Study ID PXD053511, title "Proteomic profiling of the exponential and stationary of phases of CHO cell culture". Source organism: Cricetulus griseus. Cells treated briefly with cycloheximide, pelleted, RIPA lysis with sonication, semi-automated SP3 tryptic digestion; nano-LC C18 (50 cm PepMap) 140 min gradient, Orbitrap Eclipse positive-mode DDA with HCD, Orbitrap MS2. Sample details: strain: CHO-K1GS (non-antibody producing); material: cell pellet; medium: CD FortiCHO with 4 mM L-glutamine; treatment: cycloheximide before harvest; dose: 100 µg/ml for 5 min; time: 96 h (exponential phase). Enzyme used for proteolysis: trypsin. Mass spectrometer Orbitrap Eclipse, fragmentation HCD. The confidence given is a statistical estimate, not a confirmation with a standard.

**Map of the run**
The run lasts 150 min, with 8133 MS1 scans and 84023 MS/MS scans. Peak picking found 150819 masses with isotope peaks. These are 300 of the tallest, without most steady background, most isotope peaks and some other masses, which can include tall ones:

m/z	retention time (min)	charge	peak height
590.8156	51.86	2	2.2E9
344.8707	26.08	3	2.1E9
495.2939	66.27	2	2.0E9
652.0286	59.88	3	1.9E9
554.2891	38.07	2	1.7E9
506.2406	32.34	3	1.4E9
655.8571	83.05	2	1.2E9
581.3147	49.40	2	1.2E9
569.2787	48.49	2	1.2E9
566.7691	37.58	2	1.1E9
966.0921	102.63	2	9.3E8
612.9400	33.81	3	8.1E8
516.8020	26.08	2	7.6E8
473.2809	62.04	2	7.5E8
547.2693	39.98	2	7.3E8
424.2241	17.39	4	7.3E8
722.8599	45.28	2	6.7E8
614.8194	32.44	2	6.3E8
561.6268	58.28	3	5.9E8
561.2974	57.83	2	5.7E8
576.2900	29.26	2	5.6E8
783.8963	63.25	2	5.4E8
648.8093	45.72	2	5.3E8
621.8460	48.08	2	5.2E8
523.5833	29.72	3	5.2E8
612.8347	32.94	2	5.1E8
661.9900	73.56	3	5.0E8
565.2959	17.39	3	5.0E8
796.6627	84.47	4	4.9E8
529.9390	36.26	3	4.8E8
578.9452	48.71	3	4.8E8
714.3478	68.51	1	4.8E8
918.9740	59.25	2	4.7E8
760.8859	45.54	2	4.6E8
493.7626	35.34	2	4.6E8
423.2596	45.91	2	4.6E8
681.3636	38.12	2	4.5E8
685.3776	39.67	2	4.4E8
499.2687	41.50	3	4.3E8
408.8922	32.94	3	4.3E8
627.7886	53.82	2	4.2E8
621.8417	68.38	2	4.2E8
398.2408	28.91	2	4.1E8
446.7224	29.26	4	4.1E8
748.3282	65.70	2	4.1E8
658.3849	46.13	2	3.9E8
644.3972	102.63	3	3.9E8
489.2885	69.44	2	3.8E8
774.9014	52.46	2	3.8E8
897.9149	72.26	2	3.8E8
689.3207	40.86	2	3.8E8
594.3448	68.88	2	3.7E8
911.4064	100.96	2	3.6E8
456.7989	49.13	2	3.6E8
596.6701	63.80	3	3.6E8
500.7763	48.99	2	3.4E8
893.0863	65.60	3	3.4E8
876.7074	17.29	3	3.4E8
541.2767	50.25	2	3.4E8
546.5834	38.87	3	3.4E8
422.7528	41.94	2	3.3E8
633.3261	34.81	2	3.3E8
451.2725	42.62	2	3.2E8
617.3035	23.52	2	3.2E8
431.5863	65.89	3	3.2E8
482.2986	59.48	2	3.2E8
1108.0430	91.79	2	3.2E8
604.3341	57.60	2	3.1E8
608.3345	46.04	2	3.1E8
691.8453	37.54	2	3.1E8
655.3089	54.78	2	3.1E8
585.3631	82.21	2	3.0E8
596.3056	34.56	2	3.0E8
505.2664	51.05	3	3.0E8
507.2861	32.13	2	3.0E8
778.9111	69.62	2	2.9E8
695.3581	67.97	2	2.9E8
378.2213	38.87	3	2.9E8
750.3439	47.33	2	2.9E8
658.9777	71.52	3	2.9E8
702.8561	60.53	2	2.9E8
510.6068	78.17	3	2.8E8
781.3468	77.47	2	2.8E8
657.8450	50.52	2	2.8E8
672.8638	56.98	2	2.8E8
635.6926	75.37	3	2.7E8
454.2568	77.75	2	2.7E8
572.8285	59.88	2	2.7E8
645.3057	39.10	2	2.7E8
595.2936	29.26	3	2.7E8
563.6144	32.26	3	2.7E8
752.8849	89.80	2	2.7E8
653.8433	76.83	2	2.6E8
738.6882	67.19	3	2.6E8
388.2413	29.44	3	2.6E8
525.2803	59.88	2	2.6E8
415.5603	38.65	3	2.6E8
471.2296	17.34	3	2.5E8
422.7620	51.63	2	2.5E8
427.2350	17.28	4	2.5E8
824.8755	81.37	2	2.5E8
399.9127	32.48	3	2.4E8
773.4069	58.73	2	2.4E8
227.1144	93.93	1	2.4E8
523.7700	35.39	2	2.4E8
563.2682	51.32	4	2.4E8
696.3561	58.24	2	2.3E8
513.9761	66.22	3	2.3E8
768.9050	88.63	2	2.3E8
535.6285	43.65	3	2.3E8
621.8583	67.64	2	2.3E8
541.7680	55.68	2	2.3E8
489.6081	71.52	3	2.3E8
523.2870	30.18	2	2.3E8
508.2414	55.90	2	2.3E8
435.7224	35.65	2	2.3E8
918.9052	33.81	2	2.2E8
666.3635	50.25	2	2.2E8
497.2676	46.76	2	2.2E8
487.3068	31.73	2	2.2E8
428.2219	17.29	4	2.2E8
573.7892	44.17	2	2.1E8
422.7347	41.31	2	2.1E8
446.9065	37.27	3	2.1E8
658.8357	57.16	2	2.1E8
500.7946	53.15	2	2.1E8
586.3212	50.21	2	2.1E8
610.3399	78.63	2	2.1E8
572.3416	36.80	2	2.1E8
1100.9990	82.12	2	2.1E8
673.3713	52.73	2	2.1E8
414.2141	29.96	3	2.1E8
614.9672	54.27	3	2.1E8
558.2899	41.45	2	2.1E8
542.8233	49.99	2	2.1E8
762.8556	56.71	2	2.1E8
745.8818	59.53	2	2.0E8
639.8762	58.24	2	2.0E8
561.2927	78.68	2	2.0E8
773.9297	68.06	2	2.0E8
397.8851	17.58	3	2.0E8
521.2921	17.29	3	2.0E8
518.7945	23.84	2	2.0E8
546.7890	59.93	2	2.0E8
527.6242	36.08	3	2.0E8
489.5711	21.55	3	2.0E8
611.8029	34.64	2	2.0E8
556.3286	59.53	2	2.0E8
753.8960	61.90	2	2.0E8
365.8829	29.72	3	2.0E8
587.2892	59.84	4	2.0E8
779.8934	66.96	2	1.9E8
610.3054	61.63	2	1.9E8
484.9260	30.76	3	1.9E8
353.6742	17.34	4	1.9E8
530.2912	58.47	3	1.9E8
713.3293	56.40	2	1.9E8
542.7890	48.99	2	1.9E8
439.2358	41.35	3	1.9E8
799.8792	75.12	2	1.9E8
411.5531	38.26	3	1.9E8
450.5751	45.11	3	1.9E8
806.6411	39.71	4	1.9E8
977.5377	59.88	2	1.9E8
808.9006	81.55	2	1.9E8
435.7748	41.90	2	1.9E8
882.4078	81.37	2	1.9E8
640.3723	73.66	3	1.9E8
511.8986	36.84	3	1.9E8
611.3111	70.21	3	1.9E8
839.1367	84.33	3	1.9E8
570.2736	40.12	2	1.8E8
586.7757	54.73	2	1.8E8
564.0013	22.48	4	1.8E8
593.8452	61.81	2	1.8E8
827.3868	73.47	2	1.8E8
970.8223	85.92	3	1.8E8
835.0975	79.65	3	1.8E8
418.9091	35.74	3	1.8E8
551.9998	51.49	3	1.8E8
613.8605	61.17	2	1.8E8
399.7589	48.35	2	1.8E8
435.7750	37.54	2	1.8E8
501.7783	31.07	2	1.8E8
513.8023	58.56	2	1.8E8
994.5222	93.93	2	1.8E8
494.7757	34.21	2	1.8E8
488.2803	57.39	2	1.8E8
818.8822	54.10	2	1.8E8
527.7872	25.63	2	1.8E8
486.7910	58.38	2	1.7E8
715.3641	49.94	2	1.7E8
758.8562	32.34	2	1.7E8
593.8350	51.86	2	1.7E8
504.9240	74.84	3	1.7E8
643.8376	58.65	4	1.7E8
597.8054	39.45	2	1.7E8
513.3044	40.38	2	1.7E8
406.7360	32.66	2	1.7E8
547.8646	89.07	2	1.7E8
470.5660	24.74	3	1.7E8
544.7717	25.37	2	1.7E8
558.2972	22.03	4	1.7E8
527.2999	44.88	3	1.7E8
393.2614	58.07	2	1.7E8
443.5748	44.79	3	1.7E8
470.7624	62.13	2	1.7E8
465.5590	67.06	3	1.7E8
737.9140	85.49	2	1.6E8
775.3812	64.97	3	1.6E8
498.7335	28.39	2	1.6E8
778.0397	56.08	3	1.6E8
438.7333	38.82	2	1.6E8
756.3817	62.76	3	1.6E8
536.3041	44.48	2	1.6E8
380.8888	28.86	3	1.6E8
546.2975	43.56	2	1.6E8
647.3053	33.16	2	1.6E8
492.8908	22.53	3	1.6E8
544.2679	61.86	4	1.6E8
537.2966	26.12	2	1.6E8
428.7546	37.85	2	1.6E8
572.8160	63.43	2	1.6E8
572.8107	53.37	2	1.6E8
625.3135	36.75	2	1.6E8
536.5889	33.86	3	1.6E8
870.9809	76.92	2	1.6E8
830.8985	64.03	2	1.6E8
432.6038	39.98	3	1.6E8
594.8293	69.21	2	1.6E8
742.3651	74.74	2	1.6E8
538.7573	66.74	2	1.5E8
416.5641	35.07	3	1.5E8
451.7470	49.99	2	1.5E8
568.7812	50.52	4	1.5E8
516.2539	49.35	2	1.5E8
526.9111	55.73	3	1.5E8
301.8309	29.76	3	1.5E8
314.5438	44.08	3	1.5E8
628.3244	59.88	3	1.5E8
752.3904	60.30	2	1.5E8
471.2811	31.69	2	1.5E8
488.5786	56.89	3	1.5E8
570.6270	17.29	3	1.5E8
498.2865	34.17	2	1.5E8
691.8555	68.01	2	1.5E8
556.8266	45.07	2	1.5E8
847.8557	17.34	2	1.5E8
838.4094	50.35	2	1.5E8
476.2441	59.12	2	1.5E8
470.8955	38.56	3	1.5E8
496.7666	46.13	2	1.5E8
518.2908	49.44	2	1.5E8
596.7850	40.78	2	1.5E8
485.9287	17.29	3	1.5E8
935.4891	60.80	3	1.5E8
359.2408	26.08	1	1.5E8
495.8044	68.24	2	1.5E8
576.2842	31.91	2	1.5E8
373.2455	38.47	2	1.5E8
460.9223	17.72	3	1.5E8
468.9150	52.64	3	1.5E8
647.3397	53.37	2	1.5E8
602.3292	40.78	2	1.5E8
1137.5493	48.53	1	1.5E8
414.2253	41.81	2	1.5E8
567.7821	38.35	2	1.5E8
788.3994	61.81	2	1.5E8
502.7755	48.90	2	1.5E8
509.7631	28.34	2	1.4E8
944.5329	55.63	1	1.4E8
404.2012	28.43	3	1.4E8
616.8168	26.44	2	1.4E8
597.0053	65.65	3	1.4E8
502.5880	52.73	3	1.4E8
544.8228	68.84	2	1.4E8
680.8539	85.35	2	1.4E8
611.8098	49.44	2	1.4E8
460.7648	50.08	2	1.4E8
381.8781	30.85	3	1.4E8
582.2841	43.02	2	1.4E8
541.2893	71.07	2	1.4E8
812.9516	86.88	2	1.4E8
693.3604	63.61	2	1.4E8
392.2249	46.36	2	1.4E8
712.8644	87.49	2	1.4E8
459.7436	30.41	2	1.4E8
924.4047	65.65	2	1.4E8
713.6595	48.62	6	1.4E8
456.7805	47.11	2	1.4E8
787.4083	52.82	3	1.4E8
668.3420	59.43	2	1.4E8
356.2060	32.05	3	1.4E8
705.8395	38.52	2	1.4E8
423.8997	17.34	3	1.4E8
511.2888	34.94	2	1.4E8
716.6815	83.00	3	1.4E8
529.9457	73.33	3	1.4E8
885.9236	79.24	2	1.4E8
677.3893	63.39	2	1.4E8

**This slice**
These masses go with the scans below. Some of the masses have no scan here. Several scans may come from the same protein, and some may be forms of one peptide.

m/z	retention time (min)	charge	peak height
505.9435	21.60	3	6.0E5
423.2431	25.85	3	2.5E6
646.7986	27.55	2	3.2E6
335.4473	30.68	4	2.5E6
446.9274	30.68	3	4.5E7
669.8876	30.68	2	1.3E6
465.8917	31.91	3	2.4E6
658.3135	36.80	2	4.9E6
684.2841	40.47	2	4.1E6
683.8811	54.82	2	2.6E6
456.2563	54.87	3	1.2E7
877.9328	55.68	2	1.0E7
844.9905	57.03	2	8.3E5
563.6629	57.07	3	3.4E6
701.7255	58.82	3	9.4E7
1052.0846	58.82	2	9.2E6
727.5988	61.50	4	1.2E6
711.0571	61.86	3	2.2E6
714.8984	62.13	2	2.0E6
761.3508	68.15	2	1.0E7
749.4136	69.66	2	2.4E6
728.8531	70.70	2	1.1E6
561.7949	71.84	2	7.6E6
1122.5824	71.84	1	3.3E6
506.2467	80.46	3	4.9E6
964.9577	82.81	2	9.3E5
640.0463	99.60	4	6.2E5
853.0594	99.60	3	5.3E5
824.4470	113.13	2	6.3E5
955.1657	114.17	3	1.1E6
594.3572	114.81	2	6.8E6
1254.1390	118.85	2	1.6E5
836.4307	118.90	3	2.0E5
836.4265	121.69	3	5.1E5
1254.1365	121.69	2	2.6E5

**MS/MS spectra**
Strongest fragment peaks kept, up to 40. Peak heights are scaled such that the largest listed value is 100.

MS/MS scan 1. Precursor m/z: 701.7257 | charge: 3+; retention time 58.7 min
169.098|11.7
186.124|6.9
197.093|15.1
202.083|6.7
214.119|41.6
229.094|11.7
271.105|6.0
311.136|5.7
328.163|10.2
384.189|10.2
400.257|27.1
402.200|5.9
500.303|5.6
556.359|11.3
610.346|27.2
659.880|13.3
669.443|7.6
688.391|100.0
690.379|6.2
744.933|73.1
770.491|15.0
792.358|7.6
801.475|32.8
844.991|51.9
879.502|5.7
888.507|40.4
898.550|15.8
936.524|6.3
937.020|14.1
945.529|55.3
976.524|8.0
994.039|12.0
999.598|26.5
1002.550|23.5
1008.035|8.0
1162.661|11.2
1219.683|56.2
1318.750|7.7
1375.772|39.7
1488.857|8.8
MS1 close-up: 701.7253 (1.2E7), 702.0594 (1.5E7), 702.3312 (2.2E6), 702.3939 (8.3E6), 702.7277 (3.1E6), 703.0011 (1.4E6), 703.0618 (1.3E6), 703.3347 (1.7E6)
Potential peptides:
#1 VNNSSLIGVGYTQTLRPGVK (prob. 0.99)
Identified fragments:
y4: 400.257
y5: 556.359
y6: 669.443
y7: 770.491
y8: 898.550
y9: 999.598
y9²⁺: 500.303
y10: 1162.661
y11: 1219.683
y11²⁺: 610.346
y12: 1318.750
y12²⁺: 659.880
y13: 1375.772
y13²⁺: 688.391
y14: 1488.857
y14²⁺: 744.933
y15²⁺: 801.475
y16²⁺: 844.991
y17²⁺: 888.507
y18²⁺: 945.529
y19²⁺: 1002.550
b2: 214.119
b3: 328.163
y17-H2O²⁺: 879.502
y18-H2O²⁺: 936.524
y18-NH3²⁺: 937.020
y19-NH3²⁺: 994.039
b2-NH3: 197.093
b3-NH3: 311.136
a2: 186.124
int(NS): 202.083
int(NN): 229.094
int(NSSL): 402.200

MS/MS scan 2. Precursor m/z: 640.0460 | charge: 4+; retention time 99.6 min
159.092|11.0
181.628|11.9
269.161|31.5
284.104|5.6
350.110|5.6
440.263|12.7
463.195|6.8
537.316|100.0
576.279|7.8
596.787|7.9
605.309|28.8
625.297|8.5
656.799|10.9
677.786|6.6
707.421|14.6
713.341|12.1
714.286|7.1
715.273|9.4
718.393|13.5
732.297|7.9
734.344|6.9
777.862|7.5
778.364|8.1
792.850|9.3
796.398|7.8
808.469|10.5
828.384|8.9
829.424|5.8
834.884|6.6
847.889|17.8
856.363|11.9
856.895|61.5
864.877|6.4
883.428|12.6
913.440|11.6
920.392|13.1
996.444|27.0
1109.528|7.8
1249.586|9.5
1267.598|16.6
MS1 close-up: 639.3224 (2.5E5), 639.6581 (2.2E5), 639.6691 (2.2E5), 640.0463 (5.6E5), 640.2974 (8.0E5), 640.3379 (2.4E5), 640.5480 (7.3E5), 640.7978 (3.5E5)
Potential peptides:
#1 WNTDNTLGTEIAIEDQIC[Carbamidomethyl]QGLK, carrying a calcium ion in place of two protons (+37.947 Da) at an undetermined site (prob. 0.40)
#2 another sequence or form (prob. 0.60)
Identified fragments:
y5: 605.309
y6: 718.393
y11²⁺: 656.799
y12²⁺: 713.341
y13²⁺: 777.862
y14²⁺: 828.384
y15²⁺: 856.895
y16²⁺: 913.440
b6: 732.297
y7-NH3: 829.424
y15-H2O²⁺: 847.889
b2-NH3: 284.104
b6-H2O: 714.286
b6-NH3: 715.273
W immonium: 159.092
y13²⁺+i: 778.364

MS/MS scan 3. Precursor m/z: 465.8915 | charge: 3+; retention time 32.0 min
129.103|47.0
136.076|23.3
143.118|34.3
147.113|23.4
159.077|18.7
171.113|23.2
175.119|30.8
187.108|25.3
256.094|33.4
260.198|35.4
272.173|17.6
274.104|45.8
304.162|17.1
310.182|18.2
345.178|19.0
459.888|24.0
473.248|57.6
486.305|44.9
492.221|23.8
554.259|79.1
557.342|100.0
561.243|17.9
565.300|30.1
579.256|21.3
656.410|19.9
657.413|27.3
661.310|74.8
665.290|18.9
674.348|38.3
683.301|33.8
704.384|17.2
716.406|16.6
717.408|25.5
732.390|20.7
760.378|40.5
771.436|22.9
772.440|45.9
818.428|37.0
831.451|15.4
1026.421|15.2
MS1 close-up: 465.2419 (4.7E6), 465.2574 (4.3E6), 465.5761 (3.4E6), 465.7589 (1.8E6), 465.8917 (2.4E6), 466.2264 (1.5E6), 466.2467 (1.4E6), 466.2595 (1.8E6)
Potential peptides:
#1 QIKPDMESYER (prob. 0.99)
Identified fragments:
y1: 175.119
y2: 304.162
y4: 554.259
y5: 683.301
y8: 1026.421
y5-H2O: 665.290
b5-NH3: 565.300
parent-H2O³⁺: 459.888
Y immonium: 136.076
Likely also present: ASDVATLPR (2+, m/z 465.26): b2 159.077, y2 272.173, b3 274.104, y4 486.305, y5 557.342, y6 656.410, y7 771.436

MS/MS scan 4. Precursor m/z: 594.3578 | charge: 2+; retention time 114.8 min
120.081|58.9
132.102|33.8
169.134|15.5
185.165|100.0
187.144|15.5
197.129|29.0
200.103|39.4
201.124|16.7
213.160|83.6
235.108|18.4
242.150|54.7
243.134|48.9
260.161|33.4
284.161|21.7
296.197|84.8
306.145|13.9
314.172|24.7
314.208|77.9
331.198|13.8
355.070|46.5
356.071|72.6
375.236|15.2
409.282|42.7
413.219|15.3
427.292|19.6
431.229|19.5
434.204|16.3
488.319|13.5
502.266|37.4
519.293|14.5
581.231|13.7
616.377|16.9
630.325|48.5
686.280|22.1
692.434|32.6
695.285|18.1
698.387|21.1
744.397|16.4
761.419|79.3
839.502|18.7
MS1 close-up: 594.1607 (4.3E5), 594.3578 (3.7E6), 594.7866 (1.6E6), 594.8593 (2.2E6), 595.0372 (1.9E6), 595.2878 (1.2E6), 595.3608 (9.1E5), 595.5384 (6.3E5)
Potential peptides:
#1 TLVLRFPWR (prob. 0.80)
#2 another sequence or form (prob. 0.20)
Identified fragments:
y5: 761.419
b3: 314.208
b4: 427.292
y5-NH3: 744.397
b2-H2O: 197.129
b3-H2O: 296.197
b4-H2O: 409.282
a2: 187.144
F immonium: 120.081

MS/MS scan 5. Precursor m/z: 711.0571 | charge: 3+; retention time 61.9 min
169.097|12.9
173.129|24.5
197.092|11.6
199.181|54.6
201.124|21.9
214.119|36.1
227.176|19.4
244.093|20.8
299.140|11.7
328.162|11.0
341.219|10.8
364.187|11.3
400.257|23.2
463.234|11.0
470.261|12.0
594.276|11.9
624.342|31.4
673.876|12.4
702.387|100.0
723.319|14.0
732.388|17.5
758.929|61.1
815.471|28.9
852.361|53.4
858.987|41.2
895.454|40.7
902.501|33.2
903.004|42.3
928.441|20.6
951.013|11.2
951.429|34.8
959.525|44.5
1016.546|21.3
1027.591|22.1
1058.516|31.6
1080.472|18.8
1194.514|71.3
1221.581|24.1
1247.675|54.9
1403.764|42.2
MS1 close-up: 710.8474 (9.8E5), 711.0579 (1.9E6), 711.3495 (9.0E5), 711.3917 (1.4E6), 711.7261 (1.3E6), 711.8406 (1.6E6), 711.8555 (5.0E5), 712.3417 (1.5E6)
Potential peptides:
#1 VNNSSLIGVGYTQT[Formyl]LRPGVK (prob. 0.45)
#2 VNNSSLIGVGYT[Formyl]QTLRPGVK (prob. 0.40)
#3 another sequence or form (prob. 0.15)
Positional isomers that this scan does not fully resolve.
Identified fragments for the first candidate:
y4: 400.257
y9: 1027.591
y11: 1247.675
y11²⁺: 624.342
y12²⁺: 673.876
y13: 1403.764
y13²⁺: 702.387
y14²⁺: 758.929
y15²⁺: 815.471
y16²⁺: 858.987
y17²⁺: 902.501
y18²⁺: 959.525
y19²⁺: 1016.546
b2: 214.119
b3: 328.162
y18-NH3²⁺: 951.013
b2-NH3: 197.092
int(SL-CO): 173.129
int(LI-CO): 199.181
int(SL): 201.124
int(LI): 227.176
y17²⁺+i: 903.004

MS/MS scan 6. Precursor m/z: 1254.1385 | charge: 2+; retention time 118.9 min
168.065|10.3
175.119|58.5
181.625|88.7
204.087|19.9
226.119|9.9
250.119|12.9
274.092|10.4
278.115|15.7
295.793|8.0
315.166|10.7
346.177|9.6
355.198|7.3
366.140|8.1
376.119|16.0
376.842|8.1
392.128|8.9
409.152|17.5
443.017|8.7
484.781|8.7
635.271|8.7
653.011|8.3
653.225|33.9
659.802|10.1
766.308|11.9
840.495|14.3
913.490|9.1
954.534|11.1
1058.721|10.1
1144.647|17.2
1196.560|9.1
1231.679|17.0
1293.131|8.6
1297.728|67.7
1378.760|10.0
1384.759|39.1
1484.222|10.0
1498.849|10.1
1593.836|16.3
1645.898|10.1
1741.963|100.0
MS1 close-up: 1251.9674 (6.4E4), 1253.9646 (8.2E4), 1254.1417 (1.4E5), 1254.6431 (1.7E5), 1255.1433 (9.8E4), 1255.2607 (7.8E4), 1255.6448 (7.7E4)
Potential peptides:
#1 NYMEDIPFLSPVFNPQEVLVR (prob. 0.90)
Identified fragments:
y1: 175.119
y7: 840.495
y8: 954.534
y11: 1297.728
y12: 1384.759
y15: 1741.963
b2: 278.115
b3: 409.152
b5: 653.225
b6: 766.308
b3-NH3: 392.128
a2: 250.119
int(PQ): 226.119
int(MED): 376.119

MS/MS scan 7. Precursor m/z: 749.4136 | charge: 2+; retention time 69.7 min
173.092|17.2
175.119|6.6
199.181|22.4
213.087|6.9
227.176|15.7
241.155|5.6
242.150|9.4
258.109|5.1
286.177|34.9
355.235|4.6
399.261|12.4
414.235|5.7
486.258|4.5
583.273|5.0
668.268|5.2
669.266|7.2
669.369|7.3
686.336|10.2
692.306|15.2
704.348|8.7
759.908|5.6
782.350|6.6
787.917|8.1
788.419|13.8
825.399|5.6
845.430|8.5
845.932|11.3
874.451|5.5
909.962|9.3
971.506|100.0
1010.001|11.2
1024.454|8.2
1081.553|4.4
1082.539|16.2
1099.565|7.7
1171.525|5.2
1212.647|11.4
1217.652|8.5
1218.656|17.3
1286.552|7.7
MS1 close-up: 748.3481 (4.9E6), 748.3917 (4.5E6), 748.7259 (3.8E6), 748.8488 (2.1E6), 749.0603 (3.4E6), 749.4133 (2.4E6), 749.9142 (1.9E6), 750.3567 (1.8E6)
Potential peptides:
#1 TAILQPGIAEDLEK (prob. 0.90)
Identified fragments:
y6: 704.348
y8: 874.451
y9: 971.506
y9²⁺: 486.258
y10: 1099.565
y11: 1212.647
b2: 173.092
b3: 286.177
b4: 399.261
y6-H2O: 686.336
y10-H2O: 1081.553
y10-NH3: 1082.539
int(IL-CO): 199.181
int(IL): 227.176
int(LQ): 242.150
int(ILQ): 355.235
int(PGIAED): 583.273

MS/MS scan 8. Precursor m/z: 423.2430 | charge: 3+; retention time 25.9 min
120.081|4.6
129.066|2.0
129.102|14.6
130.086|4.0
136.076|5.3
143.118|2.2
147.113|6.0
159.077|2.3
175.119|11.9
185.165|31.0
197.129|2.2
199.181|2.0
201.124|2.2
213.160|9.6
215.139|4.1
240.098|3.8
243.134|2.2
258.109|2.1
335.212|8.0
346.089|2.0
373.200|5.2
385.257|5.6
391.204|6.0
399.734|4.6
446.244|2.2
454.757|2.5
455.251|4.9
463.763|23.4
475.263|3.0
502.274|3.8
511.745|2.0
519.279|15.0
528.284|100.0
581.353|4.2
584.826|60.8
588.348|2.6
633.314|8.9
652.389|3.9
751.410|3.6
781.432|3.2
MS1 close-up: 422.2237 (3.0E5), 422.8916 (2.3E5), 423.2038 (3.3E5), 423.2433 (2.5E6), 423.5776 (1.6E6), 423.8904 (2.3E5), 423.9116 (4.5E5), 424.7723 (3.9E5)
Potential peptides:
#1 VLEQEAGRPLR (prob. 0.99)
Identified fragments:
y1: 175.119
y3: 385.257
y6²⁺: 335.212
y7²⁺: 399.734
y8²⁺: 463.763
y9²⁺: 528.284
y10²⁺: 584.826
b2: 213.160
y5-NH3: 581.353
y6-NH3: 652.389
y7-NH3: 781.432
y8-H2O²⁺: 454.757
y8-NH3²⁺: 455.251
y9-H2O²⁺: 519.279
a2: 185.165
int(AG): 129.066
int(LE-CO): 215.139
int(EQ-H2O): 240.098
int(LE): 243.134
int(EQ): 258.109

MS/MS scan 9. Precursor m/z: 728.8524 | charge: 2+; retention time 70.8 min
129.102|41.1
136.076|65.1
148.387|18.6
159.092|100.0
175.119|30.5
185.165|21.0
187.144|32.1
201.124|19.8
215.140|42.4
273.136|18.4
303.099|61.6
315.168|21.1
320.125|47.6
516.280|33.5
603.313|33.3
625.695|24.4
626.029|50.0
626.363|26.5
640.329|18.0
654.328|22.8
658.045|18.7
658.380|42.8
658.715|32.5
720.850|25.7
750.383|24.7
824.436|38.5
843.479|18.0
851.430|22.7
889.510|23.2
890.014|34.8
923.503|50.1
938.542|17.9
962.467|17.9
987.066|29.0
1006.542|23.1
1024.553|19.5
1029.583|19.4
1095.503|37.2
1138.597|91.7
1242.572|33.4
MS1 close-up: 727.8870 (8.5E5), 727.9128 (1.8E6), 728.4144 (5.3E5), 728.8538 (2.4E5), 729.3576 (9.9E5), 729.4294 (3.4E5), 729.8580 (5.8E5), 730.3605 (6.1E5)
Potential peptides:
#1 LTFDT[Formyl]TFSPNTGK (prob. 0.85)
#2 another sequence or form (prob. 0.15)
Identified fragments:
y5: 516.280
y6: 603.313
y7: 750.383
y8: 851.430
y10: 1095.503
y11: 1242.572
b2: 215.140
y1-H2O: 129.102
y9-H2O: 962.467
a2: 187.144

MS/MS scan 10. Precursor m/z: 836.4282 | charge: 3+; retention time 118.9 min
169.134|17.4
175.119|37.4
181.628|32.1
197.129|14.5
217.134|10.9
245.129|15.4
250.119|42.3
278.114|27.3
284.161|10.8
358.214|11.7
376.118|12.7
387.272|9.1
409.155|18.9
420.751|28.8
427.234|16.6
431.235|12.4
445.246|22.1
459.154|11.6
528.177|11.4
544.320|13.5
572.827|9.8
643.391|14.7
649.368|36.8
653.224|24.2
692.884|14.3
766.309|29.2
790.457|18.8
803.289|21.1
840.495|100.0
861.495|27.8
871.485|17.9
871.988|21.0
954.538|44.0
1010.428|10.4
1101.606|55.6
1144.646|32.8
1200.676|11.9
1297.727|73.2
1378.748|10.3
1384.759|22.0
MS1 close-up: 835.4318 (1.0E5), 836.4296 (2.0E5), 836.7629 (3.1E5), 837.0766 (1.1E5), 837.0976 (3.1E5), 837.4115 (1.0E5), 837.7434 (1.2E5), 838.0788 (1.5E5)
The same neutral mass as scan 6, in a different charge state and at about the same time. Shared peaks include scan 6's b3, b5, b6, y1, y7, y8, y11 and y12.
Potential peptides:
#1 NYMEDIPFLSPVFNPQEVLVR (prob. 0.99)
Identified fragments:
y1: 175.119
y3: 387.272
y7: 840.495
y7²⁺: 420.751
y8: 954.538
y9: 1101.606
y10: 1200.676
y11: 1297.727
y11²⁺: 649.368
y12: 1384.759
y12²⁺: 692.884
y15²⁺: 871.485
b2: 278.114
b3: 409.155
b5: 653.224
b6: 766.309
b8: 1010.428
a2: 250.119
int(PV-CO): 169.134
int(PV): 197.129
int(PF-CO): 217.134
int(PF): 245.129
int(SPV): 284.161
int(IPF): 358.214
int(MED): 376.118
int(PFLS): 445.246
y15²⁺+i: 871.988

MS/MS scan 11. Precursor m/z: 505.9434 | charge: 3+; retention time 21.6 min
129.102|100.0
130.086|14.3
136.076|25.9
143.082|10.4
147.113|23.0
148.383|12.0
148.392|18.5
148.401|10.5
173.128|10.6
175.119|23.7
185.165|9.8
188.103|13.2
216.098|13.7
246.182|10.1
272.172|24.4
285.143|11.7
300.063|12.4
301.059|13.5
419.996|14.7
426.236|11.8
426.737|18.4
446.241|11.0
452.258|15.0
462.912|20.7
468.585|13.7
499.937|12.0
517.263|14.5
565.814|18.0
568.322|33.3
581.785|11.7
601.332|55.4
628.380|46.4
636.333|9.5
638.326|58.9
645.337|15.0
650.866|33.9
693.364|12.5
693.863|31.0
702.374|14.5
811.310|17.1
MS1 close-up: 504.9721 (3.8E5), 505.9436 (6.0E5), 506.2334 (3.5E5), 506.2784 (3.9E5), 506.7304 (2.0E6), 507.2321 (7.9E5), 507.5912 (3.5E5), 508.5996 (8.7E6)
Potential peptides:
#1 NTVASSEAKPAATIR (prob. 0.90)
Identified fragments:
y1: 175.119
y6: 628.380
y11²⁺: 565.814
y12²⁺: 601.332
y13²⁺: 650.866
b2: 216.098
a2: 188.103
parent-H2O³⁺: 499.937
int(EAKP): 426.236

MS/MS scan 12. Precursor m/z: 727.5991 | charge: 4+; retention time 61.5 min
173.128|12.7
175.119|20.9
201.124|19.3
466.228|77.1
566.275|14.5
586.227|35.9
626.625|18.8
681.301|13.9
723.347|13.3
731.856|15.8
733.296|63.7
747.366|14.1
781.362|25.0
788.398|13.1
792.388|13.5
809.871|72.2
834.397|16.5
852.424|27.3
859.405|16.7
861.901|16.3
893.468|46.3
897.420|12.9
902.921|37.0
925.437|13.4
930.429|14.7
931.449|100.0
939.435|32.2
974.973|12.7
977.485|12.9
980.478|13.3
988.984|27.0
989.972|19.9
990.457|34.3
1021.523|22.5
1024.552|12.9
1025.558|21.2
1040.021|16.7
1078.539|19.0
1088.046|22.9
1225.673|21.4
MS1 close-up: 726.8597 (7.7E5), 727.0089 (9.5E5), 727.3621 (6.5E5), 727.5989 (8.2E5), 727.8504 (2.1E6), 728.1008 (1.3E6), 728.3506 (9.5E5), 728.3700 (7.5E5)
Potential peptides:
#1 HGEDFFPTSNSLLHGTHVPSSQEIDR (prob. 0.90)
Identified fragments:
y1: 175.119
y6: 747.366
y7: 834.397
y8: 931.449
y8²⁺: 466.228
y13²⁺: 731.856
y14²⁺: 788.398
y20²⁺: 1088.046
b5: 586.227
b6: 733.296
b13²⁺: 723.347
b17²⁺: 939.435
b17³⁺: 626.625
y18-NH3²⁺: 980.478
b16-H2O²⁺: 861.901
b17-H2O²⁺: 930.429
int(SL-CO): 173.128
int(SL): 201.124

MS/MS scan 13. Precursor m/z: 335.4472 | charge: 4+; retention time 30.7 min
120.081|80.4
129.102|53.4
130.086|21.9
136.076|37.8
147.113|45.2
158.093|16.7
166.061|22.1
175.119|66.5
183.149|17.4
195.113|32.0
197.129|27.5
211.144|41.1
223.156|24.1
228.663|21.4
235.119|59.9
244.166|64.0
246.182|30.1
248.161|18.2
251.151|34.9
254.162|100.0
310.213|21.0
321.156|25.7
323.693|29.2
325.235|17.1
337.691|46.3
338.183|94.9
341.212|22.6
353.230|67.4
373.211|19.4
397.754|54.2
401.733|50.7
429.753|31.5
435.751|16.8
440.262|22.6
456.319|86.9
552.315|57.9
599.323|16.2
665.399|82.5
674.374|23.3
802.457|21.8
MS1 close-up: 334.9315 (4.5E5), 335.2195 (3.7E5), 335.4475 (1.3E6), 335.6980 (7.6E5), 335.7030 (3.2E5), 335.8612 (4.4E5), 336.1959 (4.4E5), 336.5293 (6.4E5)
Potential peptides:
#1 RPVSPHLTIYR (prob. 0.99)
Identified fragments:
y1: 175.119
y2: 338.183
y4: 552.315
y5: 665.399
y6: 802.457
y6²⁺: 401.733
b2: 254.162
b3: 353.230
b4: 440.262
b6: 674.374
b6²⁺: 337.691
y1-NH3: 158.093
y2-NH3: 321.156
b8-H2O²⁺: 435.751
a3: 325.235
int(PV): 197.129
int(HL-CO): 223.156
int(PH): 235.119
int(HL): 251.151
Y immonium: 136.076

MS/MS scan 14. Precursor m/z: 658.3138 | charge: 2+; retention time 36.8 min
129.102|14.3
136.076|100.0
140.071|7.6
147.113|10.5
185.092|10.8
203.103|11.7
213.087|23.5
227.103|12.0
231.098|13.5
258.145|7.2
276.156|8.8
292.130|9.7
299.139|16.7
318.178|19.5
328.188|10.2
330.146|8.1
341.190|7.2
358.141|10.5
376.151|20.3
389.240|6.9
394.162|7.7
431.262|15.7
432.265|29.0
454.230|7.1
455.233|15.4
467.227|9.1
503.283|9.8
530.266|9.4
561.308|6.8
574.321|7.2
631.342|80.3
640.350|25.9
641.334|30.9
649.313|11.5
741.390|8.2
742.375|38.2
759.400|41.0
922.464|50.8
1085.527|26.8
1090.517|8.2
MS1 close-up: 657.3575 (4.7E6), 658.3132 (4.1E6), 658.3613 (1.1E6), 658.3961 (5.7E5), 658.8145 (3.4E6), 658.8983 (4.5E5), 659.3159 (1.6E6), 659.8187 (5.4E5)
Potential peptides:
#1 ETYYQGANLEK (prob. 0.99)
Identified fragments:
y1: 147.113
y2: 276.156
y3: 389.240
y4: 503.283
y5: 574.321
y6: 631.342
y7: 759.400
y8: 922.464
y9: 1085.527
b2: 231.098
b3: 394.162
y1-H2O: 129.102
y2-H2O: 258.145
y7-H2O: 741.390
y7-NH3: 742.375
b2-H2O: 213.087
b3-H2O: 376.151
a2: 203.103
parent-H2O²⁺: 649.313
int(YQ): 292.130
Y immonium: 136.076

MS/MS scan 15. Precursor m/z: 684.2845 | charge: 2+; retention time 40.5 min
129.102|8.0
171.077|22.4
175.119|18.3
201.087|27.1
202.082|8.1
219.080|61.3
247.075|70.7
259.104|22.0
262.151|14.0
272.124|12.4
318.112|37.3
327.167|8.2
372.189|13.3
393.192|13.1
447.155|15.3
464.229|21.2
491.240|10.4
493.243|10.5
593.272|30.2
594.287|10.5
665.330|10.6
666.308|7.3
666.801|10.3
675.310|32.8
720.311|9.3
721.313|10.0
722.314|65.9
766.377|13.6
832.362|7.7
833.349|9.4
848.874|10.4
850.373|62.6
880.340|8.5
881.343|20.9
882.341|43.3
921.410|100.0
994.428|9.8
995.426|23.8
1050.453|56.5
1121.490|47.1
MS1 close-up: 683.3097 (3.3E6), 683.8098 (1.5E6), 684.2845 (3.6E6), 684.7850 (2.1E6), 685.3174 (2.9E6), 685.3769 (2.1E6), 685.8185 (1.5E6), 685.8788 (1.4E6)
Potential peptides:
#1 DMAEAQEEAMSR (prob. 0.99)
Identified fragments:
y1: 175.119
y2: 262.151
y3: 393.192
y4: 464.229
y5: 593.272
y6: 722.314
y7: 850.373
y8: 921.410
y9: 1050.453
y10: 1121.490
b2: 247.075
b3: 318.112
b4: 447.155
y7-H2O: 832.362
y7-NH3: 833.349
a2: 219.080
int(AE): 201.087
int(AEA): 272.124

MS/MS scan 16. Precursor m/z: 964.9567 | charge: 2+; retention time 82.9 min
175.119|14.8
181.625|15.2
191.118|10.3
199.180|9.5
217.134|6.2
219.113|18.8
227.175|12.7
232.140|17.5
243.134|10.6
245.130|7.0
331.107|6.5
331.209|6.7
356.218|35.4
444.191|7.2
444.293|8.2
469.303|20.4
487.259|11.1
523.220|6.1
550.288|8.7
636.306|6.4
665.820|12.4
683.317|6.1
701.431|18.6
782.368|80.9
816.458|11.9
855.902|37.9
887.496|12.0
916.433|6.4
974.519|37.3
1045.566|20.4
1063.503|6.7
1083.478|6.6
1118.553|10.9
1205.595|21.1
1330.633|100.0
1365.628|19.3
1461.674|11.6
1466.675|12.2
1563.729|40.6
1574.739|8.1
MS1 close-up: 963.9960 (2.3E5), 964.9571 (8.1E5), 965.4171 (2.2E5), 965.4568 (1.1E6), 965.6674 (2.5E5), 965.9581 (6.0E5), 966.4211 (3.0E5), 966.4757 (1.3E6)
Potential peptides:
#1 AFFPTC[Carbamidomethyl]C[Carbamidomethyl]ASADSGLLVGR (prob. 0.99)
Identified fragments:
y1: 175.119
y2: 232.140
y3: 331.209
y4: 444.293
y7: 701.431
y8: 816.458
y9: 887.496
y10: 974.519
y11: 1045.566
y12: 1205.595
y13: 1365.628
y13²⁺: 683.317
y14: 1466.675
y15: 1563.729
y15²⁺: 782.368
y16²⁺: 855.902
b2: 219.113
a2: 191.118
int(FP-CO): 217.134
int(FP): 245.130
Likely also present: IIELMPDGSPQIIC[Carbamidomethyl]DTK (2+, m/z 965.49): b2 227.175, b3 356.218, b4 469.303, y4 523.220, y5 636.306, y10 1118.553, y12 1330.633, y13 1461.674

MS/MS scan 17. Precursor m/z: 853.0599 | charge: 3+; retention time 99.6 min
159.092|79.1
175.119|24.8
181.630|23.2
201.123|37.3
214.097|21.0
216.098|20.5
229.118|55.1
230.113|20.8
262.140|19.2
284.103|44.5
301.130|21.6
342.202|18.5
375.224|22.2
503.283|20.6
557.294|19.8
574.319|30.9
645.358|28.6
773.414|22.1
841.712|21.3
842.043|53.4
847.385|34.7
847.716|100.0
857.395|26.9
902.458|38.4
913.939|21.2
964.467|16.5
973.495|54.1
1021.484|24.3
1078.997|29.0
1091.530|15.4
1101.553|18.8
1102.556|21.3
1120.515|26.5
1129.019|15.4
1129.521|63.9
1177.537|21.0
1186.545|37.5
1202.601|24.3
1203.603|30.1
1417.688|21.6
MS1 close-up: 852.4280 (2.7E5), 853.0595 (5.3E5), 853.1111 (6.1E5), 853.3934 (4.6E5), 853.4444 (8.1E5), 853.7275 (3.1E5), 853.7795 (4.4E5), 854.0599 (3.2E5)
Potential peptides: not identified

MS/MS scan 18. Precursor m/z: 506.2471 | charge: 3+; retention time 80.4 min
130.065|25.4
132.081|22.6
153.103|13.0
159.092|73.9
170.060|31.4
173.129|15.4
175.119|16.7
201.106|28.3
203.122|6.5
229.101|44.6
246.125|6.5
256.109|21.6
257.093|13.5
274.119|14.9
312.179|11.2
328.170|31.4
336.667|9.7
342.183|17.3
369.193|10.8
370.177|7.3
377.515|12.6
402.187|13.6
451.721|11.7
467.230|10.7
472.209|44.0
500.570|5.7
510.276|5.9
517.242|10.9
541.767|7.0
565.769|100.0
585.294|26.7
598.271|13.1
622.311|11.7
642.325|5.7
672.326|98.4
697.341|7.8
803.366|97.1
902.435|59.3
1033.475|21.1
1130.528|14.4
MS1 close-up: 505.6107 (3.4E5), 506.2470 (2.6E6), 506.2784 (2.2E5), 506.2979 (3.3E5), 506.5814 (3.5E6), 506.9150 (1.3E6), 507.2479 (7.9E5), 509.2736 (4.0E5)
Potential peptides:
#1 WSLPMVMSIC[Carbamidomethyl]HR (prob. 0.99)
Identified fragments:
y1: 175.119
y2: 312.179
y3: 472.209
y4: 585.294
y5: 672.326
y5²⁺: 336.667
y6: 803.366
y6²⁺: 402.187
y7: 902.435
y7²⁺: 451.721
y8: 1033.475
y8²⁺: 517.242
y9: 1130.528
y9²⁺: 565.769
y9³⁺: 377.515
y10²⁺: 622.311
b2: 274.119
b2-H2O: 256.109
b3-H2O: 369.193
a2: 246.125
parent-NH3³⁺: 500.570
int(PM-CO): 201.106
int(PM): 229.101
int(PMV): 328.170
int(LPM): 342.183
W immonium: 159.092

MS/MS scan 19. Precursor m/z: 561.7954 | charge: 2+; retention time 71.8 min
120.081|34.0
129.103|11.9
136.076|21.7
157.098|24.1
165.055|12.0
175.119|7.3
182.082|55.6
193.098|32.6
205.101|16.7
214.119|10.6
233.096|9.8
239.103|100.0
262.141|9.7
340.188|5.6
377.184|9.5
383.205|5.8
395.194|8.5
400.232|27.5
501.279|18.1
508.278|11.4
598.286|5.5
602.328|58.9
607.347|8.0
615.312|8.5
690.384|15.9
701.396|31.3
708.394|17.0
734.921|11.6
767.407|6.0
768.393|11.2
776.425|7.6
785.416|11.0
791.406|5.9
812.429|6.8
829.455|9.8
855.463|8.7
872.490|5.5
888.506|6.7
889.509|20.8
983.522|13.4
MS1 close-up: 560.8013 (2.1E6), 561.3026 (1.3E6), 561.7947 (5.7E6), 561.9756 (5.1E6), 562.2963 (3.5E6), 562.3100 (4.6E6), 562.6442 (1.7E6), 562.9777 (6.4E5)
Against scan 1, the neutral mass is about 980.58 Da lighter. The peaks in common include that scan's b2. Moved by the same mass: that scan's y10 to 182.082 (y1 here), y11 to 239.103 (y2 here), y13 to 395.194 (y4 here), y14 to 508.278 (y5 here).
Potential peptides:
#1 VNNSSLIGVGY (prob. 0.99)
Identified fragments:
y1: 182.082
y2: 239.103
y4: 395.194
y5: 508.278
y7: 708.394
b2: 214.119
b6: 615.312
b8: 785.416
y4-H2O: 377.184
y7-H2O: 690.384
b6-NH3: 598.286
b8-H2O: 767.407
b8-NH3: 768.393
int(GV-CO): 129.103
int(GV): 157.098
Y immonium: 136.076

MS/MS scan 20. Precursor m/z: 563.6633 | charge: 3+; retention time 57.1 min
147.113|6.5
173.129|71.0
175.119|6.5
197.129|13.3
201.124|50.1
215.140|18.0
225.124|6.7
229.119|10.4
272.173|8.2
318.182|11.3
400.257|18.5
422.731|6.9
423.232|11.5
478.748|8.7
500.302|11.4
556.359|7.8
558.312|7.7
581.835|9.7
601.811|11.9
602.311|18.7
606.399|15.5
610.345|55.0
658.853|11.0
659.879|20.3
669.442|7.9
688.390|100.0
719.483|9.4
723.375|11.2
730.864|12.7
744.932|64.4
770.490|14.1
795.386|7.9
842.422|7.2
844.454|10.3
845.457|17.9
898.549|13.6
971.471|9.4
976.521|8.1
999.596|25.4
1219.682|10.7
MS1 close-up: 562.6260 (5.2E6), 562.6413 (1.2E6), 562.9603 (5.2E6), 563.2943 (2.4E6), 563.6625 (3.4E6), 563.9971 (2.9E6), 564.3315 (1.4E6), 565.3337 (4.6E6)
Relative to scan 1, the neutral mass is about 414.19 Da lighter. Recurring here: that scan's y8, y9, y9²⁺, y11, y11²⁺, y12²⁺, y13²⁺ and y14²⁺.
Potential peptides:
#1 SLIGVGYTQTLRPGVK (prob. 0.99)
Identified fragments:
y1: 147.113
y4: 400.257
y5: 556.359
y6: 669.442
y7: 770.490
y8: 898.549
y9: 999.596
y9²⁺: 500.302
y10²⁺: 581.835
y11: 1219.682
y11²⁺: 610.345
y12²⁺: 659.879
y13²⁺: 688.390
y14²⁺: 744.932
b2: 201.124
a2: 173.129
int(TL-H2O): 197.129
int(TL): 215.140

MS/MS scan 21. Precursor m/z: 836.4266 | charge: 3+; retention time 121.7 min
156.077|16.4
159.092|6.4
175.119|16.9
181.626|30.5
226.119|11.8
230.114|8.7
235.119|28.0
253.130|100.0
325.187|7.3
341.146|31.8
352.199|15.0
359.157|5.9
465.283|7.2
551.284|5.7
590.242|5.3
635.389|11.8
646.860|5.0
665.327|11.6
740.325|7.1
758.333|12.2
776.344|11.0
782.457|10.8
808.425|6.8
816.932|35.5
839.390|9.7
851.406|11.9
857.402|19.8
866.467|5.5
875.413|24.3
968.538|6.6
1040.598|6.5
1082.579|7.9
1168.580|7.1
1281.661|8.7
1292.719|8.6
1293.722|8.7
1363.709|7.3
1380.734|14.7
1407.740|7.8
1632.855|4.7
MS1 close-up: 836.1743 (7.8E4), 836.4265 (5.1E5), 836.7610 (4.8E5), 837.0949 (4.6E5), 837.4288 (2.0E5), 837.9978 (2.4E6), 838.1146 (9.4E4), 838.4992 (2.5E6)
Potential peptides:
#1 TQESGSSVVPQDPLNWFGILVPH (prob. 0.99)
Identified fragments:
y1: 156.077
y2: 253.130
y3: 352.199
y4: 465.283
y6: 635.389
y7: 782.457
y8: 968.538
y9: 1082.579
y11: 1292.719
y11²⁺: 646.860
y12: 1407.740
y14: 1632.855
y14²⁺: 816.932
y15²⁺: 866.467
b2: 230.114
b3: 359.157
b6: 590.242
b8: 776.344
b9: 875.413
y2-H2O: 235.119
y14-NH3²⁺: 808.425
b3-H2O: 341.146
b8-H2O: 758.333
b9-H2O: 857.402
int(PQ): 226.119
int(VPQ): 325.187
int(PQDPL): 551.284
int(PQDPLN): 665.327
W immonium: 159.092
y11+i: 1293.722

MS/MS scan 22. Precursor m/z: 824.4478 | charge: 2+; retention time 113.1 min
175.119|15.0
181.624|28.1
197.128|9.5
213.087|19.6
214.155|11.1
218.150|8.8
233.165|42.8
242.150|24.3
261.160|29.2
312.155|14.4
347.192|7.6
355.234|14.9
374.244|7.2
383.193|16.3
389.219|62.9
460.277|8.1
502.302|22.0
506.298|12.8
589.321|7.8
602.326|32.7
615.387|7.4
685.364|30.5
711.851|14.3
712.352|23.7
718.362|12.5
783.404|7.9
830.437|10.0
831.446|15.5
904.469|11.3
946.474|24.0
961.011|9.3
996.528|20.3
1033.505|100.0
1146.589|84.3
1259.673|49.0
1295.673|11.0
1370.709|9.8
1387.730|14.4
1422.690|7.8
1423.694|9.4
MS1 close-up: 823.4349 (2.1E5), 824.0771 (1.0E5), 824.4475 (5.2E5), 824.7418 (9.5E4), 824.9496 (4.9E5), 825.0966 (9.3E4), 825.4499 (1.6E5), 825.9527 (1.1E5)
Potential peptides:
#1 FLQLLSDLEELEAK (prob. 0.99)
Identified fragments:
y2: 218.150
y3: 347.192
y4: 460.277
y5: 589.321
y6: 718.362
y7: 831.446
y8: 946.474
y9: 1033.505
y10: 1146.589
y11: 1259.673
y12: 1387.730
b2: 261.160
b3: 389.219
b4: 502.302
b5: 615.387
y12-NH3: 1370.709
y12-H2O²⁺: 685.364
a2: 233.165
int(LQ-CO): 214.155
int(LQ): 242.150
int(LQL): 355.234

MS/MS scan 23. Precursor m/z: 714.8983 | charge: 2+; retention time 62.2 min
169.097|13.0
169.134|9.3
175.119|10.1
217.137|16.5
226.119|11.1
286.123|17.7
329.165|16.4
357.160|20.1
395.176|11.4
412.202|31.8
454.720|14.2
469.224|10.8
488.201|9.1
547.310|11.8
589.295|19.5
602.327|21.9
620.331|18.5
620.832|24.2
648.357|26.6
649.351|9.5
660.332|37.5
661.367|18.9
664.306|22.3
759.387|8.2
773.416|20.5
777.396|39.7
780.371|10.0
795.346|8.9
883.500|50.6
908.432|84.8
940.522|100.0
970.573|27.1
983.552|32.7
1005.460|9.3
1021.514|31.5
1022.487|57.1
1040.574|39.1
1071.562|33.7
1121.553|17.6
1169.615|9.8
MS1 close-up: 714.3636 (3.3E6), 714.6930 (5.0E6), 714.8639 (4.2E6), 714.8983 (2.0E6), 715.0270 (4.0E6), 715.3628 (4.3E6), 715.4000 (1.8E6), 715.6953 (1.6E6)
Potential peptides:
#1 LGSNSPVLPQAFAK (prob. 0.60)
#2 another sequence or form (prob. 0.40)
Identified fragments:
y6: 661.367
y9: 970.573
y10-NH3: 1040.574
y12-H2O²⁺: 620.832
y13-H2O²⁺: 649.351
Likely also present: MGPAMGPALGAGIER (2+, m/z 714.36): y1 175.119, b3 286.123, b4 357.160, b5 488.201, y6 602.327, y9 883.500, y10 940.522, y11 1071.562

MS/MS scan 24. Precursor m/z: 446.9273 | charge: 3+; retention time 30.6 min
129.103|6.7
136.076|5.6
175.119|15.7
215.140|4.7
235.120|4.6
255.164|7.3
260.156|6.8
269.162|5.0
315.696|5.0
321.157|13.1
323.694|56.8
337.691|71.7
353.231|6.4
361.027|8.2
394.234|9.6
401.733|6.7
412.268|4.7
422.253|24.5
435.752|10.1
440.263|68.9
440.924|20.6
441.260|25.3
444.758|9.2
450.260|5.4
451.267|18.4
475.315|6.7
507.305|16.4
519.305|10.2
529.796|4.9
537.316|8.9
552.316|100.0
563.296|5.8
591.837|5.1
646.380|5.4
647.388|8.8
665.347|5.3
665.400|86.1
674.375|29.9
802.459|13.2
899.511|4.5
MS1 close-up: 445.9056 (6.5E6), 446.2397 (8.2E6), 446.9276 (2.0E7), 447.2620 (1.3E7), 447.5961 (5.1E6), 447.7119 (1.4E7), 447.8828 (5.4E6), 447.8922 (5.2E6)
The same neutral mass as scan 13, at another charge and at about the same time. Shared peaks include that scan's b4, b6, b6²⁺, y1, y4, y5, y6 and y6²⁺.
Potential peptides:
#1 RPVSPHLTIYR (prob. 0.99)
Identified fragments:
y1: 175.119
y3: 451.267
y4: 552.316
y5: 665.400
y6: 802.459
y6²⁺: 401.733
y7: 899.511
y7²⁺: 450.260
y10²⁺: 591.837
b3: 353.231
b4: 440.263
b5: 537.316
b5²⁺: 269.162
b6: 674.375
b6²⁺: 337.691
b7²⁺: 394.234
b8²⁺: 444.758
y2-NH3: 321.157
y5-H2O: 647.388
b4-H2O: 422.253
b5-H2O: 519.305
b5-H2O²⁺: 260.156
b8-H2O²⁺: 435.752
a4: 412.268
a6: 646.380
parent-H2O³⁺: 440.924
int(LT): 215.140
int(PH): 235.120
Y immonium: 136.076
parent-H2O³⁺+i: 441.260

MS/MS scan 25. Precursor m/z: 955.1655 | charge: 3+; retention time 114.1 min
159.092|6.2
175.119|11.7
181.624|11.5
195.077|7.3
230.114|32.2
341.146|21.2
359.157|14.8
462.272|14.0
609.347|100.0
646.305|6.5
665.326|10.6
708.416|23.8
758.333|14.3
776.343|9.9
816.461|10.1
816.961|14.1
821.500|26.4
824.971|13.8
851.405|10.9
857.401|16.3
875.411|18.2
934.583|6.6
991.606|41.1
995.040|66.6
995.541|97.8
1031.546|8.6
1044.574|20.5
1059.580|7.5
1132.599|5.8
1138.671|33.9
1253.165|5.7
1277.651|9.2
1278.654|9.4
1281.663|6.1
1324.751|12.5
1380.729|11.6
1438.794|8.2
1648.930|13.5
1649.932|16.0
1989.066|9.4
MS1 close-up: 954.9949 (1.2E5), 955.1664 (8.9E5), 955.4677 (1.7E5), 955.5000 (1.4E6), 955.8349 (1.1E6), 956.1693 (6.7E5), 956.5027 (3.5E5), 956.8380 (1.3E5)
Relative to scan 21, this peptide measures about 356.22 Da heavier. Shared peaks include that scan's b2, b3, b8 and b9. Shifted by that mass: scan 21's y2 to 609.347 (y5 here), y3 to 708.416 (y6 here), y4 to 821.500 (y7 here), y6 to 991.606 (y9 here), y7 to 1138.671 (y10 here).
Potential peptides:
#1 TQESGSSVVPQDPLNWFGILVPHSLR (prob. 0.99)
Identified fragments:
y1: 175.119
y5: 609.347
y6: 708.416
y7: 821.500
y8: 934.583
y9: 991.606
y10: 1138.671
y11: 1324.751
y12: 1438.794
y14: 1648.930
y14²⁺: 824.971
y17: 1989.066
y17²⁺: 995.040
y18²⁺: 1044.574
y23²⁺: 1253.165
b2: 230.114
b3: 359.157
b8: 776.343
b9: 875.411
y14-NH3²⁺: 816.461
b3-H2O: 341.146
b8-H2O: 758.333
b9-H2O: 857.401
int(PQDPLN): 665.326
W immonium: 159.092
y14-NH3²⁺+i: 816.961
y17²⁺+i: 995.541
y14+i: 1649.932

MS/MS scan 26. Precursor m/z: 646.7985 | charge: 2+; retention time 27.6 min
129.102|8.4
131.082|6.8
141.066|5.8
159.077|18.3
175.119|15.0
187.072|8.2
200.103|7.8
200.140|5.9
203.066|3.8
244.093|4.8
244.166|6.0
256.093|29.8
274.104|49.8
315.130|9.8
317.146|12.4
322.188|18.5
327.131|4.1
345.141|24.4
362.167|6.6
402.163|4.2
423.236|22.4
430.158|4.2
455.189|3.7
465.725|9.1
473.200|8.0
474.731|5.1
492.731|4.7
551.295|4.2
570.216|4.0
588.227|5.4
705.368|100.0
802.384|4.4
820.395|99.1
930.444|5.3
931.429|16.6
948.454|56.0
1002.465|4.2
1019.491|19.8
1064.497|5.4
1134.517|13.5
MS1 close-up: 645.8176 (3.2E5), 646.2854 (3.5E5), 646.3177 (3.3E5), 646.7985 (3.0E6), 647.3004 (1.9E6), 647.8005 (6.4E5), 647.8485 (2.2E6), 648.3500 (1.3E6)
Potential peptides:
#1 ASDAQDGPQTFR (prob. 0.99)
Identified fragments:
y1: 175.119
y2: 322.188
y3: 423.236
y4: 551.295
y6: 705.368
y7: 820.395
y8: 948.454
y8²⁺: 474.731
y9: 1019.491
y10: 1134.517
b2: 159.077
b3: 274.104
b4: 345.141
b5: 473.200
b6: 588.227
y7-H2O: 802.384
y8-H2O: 930.444
y8-NH3: 931.429
y8-H2O²⁺: 465.725
y9-NH3: 1002.465
b2-H2O: 141.066
b3-H2O: 256.093
b4-H2O: 327.131
b5-H2O: 455.189
b6-H2O: 570.216
a2: 131.082
a4: 317.146
int(DA): 187.072
int(AQ): 200.103
int(SD): 203.066
int(QD): 244.093
int(DAQ): 315.130
int(SDAQ): 402.163
int(DAQD): 430.158

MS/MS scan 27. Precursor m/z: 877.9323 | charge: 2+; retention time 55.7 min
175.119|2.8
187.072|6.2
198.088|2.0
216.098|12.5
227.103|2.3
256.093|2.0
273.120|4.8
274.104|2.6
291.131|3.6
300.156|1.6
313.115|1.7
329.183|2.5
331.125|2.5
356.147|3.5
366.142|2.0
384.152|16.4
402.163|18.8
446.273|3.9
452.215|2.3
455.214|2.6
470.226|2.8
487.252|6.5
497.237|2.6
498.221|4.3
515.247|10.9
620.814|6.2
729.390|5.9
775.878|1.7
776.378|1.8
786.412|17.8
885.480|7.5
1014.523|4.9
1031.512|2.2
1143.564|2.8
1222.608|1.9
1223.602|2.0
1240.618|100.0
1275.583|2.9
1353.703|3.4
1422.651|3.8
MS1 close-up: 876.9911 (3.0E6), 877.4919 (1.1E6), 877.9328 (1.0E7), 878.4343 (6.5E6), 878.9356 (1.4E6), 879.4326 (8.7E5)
Potential peptides:
#1 ADSQIPEEVGPGEASLR (prob. 0.99)
Identified fragments:
y1: 175.119
y4: 446.273
y7: 729.390
y8: 786.412
y9: 885.480
y10: 1014.523
y11: 1143.564
y12: 1240.618
y12²⁺: 620.814
y13: 1353.703
b2: 187.072
b3: 274.104
b4: 402.163
b5: 515.247
y12-H2O: 1222.608
y12-NH3: 1223.602
b3-H2O: 256.093
b4-H2O: 384.152
b5-H2O: 497.237
b5-NH3: 498.221
a5: 487.252
int(SQ-H2O): 198.088
int(SQ): 216.098
int(PE): 227.103
int(DSQ-H2O): 313.115
int(SQI): 329.183
int(DSQ): 331.125
int(PEE): 356.147
int(PEEV): 455.214

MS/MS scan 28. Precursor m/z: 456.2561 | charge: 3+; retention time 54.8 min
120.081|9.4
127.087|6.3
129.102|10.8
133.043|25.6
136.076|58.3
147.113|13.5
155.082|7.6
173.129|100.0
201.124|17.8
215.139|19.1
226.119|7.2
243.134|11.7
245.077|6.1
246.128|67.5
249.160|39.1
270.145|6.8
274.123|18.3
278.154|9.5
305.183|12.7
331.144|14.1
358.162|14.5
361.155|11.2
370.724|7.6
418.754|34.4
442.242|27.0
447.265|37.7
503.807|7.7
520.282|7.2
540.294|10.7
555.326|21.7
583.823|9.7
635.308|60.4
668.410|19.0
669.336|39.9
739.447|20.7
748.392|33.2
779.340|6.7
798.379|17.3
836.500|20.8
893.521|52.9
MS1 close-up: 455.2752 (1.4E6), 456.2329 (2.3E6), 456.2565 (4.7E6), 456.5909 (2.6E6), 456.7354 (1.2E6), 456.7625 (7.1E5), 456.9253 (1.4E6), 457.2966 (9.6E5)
Potential peptides:
#1 SLC[Carbamidomethyl]LGPALIHSAK (prob. 0.99)
Identified fragments:
y1: 147.113
y3: 305.183
y4: 442.242
y5: 555.326
y6: 668.410
y7: 739.447
y8: 836.500
y8²⁺: 418.754
y9: 893.521
y9²⁺: 447.265
y10²⁺: 503.807
y11²⁺: 583.823
b2: 201.124
b3: 361.155
y1-H2O: 129.102
a2: 173.129
int(GP-CO): 127.087
int(GP): 155.082
int(GPA): 226.119
int(LC[Carbamidomethyl]-CO): 246.128
int(LC[Carbamidomethyl]): 274.123
int(C[Carbamidomethyl]LG): 331.144
C(cam) immonium: 133.043

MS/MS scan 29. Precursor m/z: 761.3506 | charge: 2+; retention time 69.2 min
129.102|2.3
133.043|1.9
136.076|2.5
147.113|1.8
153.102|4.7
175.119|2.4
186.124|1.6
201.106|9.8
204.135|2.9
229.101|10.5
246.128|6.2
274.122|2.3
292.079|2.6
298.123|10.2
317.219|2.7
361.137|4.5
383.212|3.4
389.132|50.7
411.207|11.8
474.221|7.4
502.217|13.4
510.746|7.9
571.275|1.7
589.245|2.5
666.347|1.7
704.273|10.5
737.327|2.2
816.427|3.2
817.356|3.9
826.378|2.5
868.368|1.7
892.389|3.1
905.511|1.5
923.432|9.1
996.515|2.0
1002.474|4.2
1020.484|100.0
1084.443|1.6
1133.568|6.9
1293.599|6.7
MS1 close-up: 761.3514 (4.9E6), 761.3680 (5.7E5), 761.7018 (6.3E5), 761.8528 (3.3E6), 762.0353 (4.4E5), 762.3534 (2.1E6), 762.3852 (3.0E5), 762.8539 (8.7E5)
Potential peptides:
#1 PMC[Carbamidomethyl]IPPC[Carbamidomethyl]YADLGK (prob. 0.99)
Identified fragments:
y1: 147.113
y2: 204.135
y3: 317.219
y6: 666.347
y7: 826.378
y8: 923.432
y9: 1020.484
y9²⁺: 510.746
y10: 1133.568
y11: 1293.599
b2: 229.101
b3: 389.132
b4: 502.217
y1-H2O: 129.102
y2-H2O: 186.124
y9-H2O: 1002.474
a2: 201.106
a3: 361.137
a4: 474.221
int(C[Carbamidomethyl]I-CO): 246.128
int(C[Carbamidomethyl]I): 274.122
int(MC[Carbamidomethyl]): 292.079
int(PPC[Carbamidomethyl]YA): 589.245
int(PPC[Carbamidomethyl]YAD): 704.273
C(cam) immonium: 133.043
Y immonium: 136.076

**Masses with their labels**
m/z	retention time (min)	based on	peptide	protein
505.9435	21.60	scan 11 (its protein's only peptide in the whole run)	NTVASSEAKPAATIR	Nfrkb (rests on one peptide)
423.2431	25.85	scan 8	VLEQEAGRPLR	Pigq
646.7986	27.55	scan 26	ASDAQDGPQTFR	Ccdc115
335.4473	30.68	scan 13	RPVSPHLTIYR	SDHC
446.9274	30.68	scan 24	RPVSPHLTIYR	SDHC
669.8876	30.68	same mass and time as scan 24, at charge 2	RPVSPHLTIYR	SDHC
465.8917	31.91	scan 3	QIKPDMESYER	Syf2
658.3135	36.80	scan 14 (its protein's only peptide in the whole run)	ETYYQGANLEK	Ebpl (rests on one peptide)
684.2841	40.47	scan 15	DMAEAQEEAMSR	Psmd9
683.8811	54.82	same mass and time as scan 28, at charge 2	SLC[Carbamidomethyl]LGPALIHSAK	SDHC
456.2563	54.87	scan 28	SLC[Carbamidomethyl]LGPALIHSAK	SDHC
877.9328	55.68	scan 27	ADSQIPEEVGPGEASLR	Ccdc115
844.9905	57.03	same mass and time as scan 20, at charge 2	SLIGVGYTQTLRPGVK	Vdac2
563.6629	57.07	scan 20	SLIGVGYTQTLRPGVK	Vdac2
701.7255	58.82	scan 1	VNNSSLIGVGYTQTLRPGVK	Vdac2
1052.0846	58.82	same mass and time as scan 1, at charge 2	VNNSSLIGVGYTQTLRPGVK	Vdac2
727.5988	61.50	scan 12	HGEDFFPTSNSLLHGTHVPSSQEIDR	Syf2
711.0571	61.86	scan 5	VNNSSLIGVGYTQT[Formyl]LRPGVK (site uncertain)	Vdac2
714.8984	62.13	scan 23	LGSNSPVLPQAFAK (uncertain)	Psmd9, if the peptide is right
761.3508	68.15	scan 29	PMC[Carbamidomethyl]IPPC[Carbamidomethyl]YADLGK	Vdac2
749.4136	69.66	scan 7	TAILQPGIAEDLEK	Lysophosphatidic acid phosphatase type 6 (G3H2Q8)
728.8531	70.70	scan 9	LTFDT[Formyl]TFSPNTGK	Vdac2
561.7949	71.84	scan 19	VNNSSLIGVGY	Vdac2
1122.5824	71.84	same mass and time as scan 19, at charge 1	VNNSSLIGVGY	Vdac2
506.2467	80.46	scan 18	WSLPMVMSIC[Carbamidomethyl]HR	SDHC
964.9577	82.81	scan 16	AFFPTC[Carbamidomethyl]C[Carbamidomethyl]ASADSGLLVGR	Pigq
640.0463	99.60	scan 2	WNTDNTLGTEIAIEDQIC[Carbamidomethyl]QGLK with a calcium ion in place of two protons (+37.947 Da); the site is not settled (only a guess)	Vdac2, if the peptide is right
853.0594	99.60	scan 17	unknown	-
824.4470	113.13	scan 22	FLQLLSDLEELEAK	Ccdc115
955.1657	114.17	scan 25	TQESGSSVVPQDPLNWFGILVPHSLR	Ccdc115
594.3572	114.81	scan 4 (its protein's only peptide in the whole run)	TLVLRFPWR (uncertain)	Ptpn13, if the peptide is right (rests on one peptide)
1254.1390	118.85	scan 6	NYMEDIPFLSPVFNPQEVLVR	Lysophosphatidic acid phosphatase type 6 (G3H2Q8)
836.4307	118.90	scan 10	NYMEDIPFLSPVFNPQEVLVR	Lysophosphatidic acid phosphatase type 6 (G3H2Q8)
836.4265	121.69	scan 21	TQESGSSVVPQDPLNWFGILVPH	Ccdc115
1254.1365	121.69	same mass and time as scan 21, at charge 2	TQESGSSVVPQDPLNWFGILVPH	Ccdc115

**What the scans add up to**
- Scans 1, 5, 9, 19, 20 and 29: 5 peptides of Non-selective voltage-gated ion channel VDAC2 (Vdac2, G3GWR2). These scans cover residues 12-24, 109-121 and 249-268 of its 295 residues. Scan 2 may belong here too.
- Scans 3 and 12: 2 peptides of Pre-mRNA-splicing factor SYF2 (Syf2, A0A8C2QLY6). These scans cover residues 140-150 and 155-180 of its 242 residues.
- Scans 6, 7 and 10: 2 peptides of Lysophosphatidic acid phosphatase type 6 (I79_004478, G3H2Q8). These scans cover residues 135-155 and 213-226 of its 421 residues.
- Scans 8 and 16: 2 peptides of Phosphatidylinositol glycan anchor biosynthesis, class Q (Pigq, A0A8C2MQB2). These scans cover residues 5-22 and 546-556 of its 610 residues.
- Scans 13, 18, 24 and 28: 3 peptides of Succinate dehydrogenase cytochrome b560 subunit, mitochondrial (SDHC, P70097). These scans cover residues 50-72 and 105-117 of its 169 residues.
- Scans 21, 22, 25, 26 and 27: 5 peptides of Vacuolar ATPase assembly protein VMA22 (Ccdc115, G3HXE0). These scans cover residues 14-27, 71-82, 86-102 and 110-135 of its 180 residues.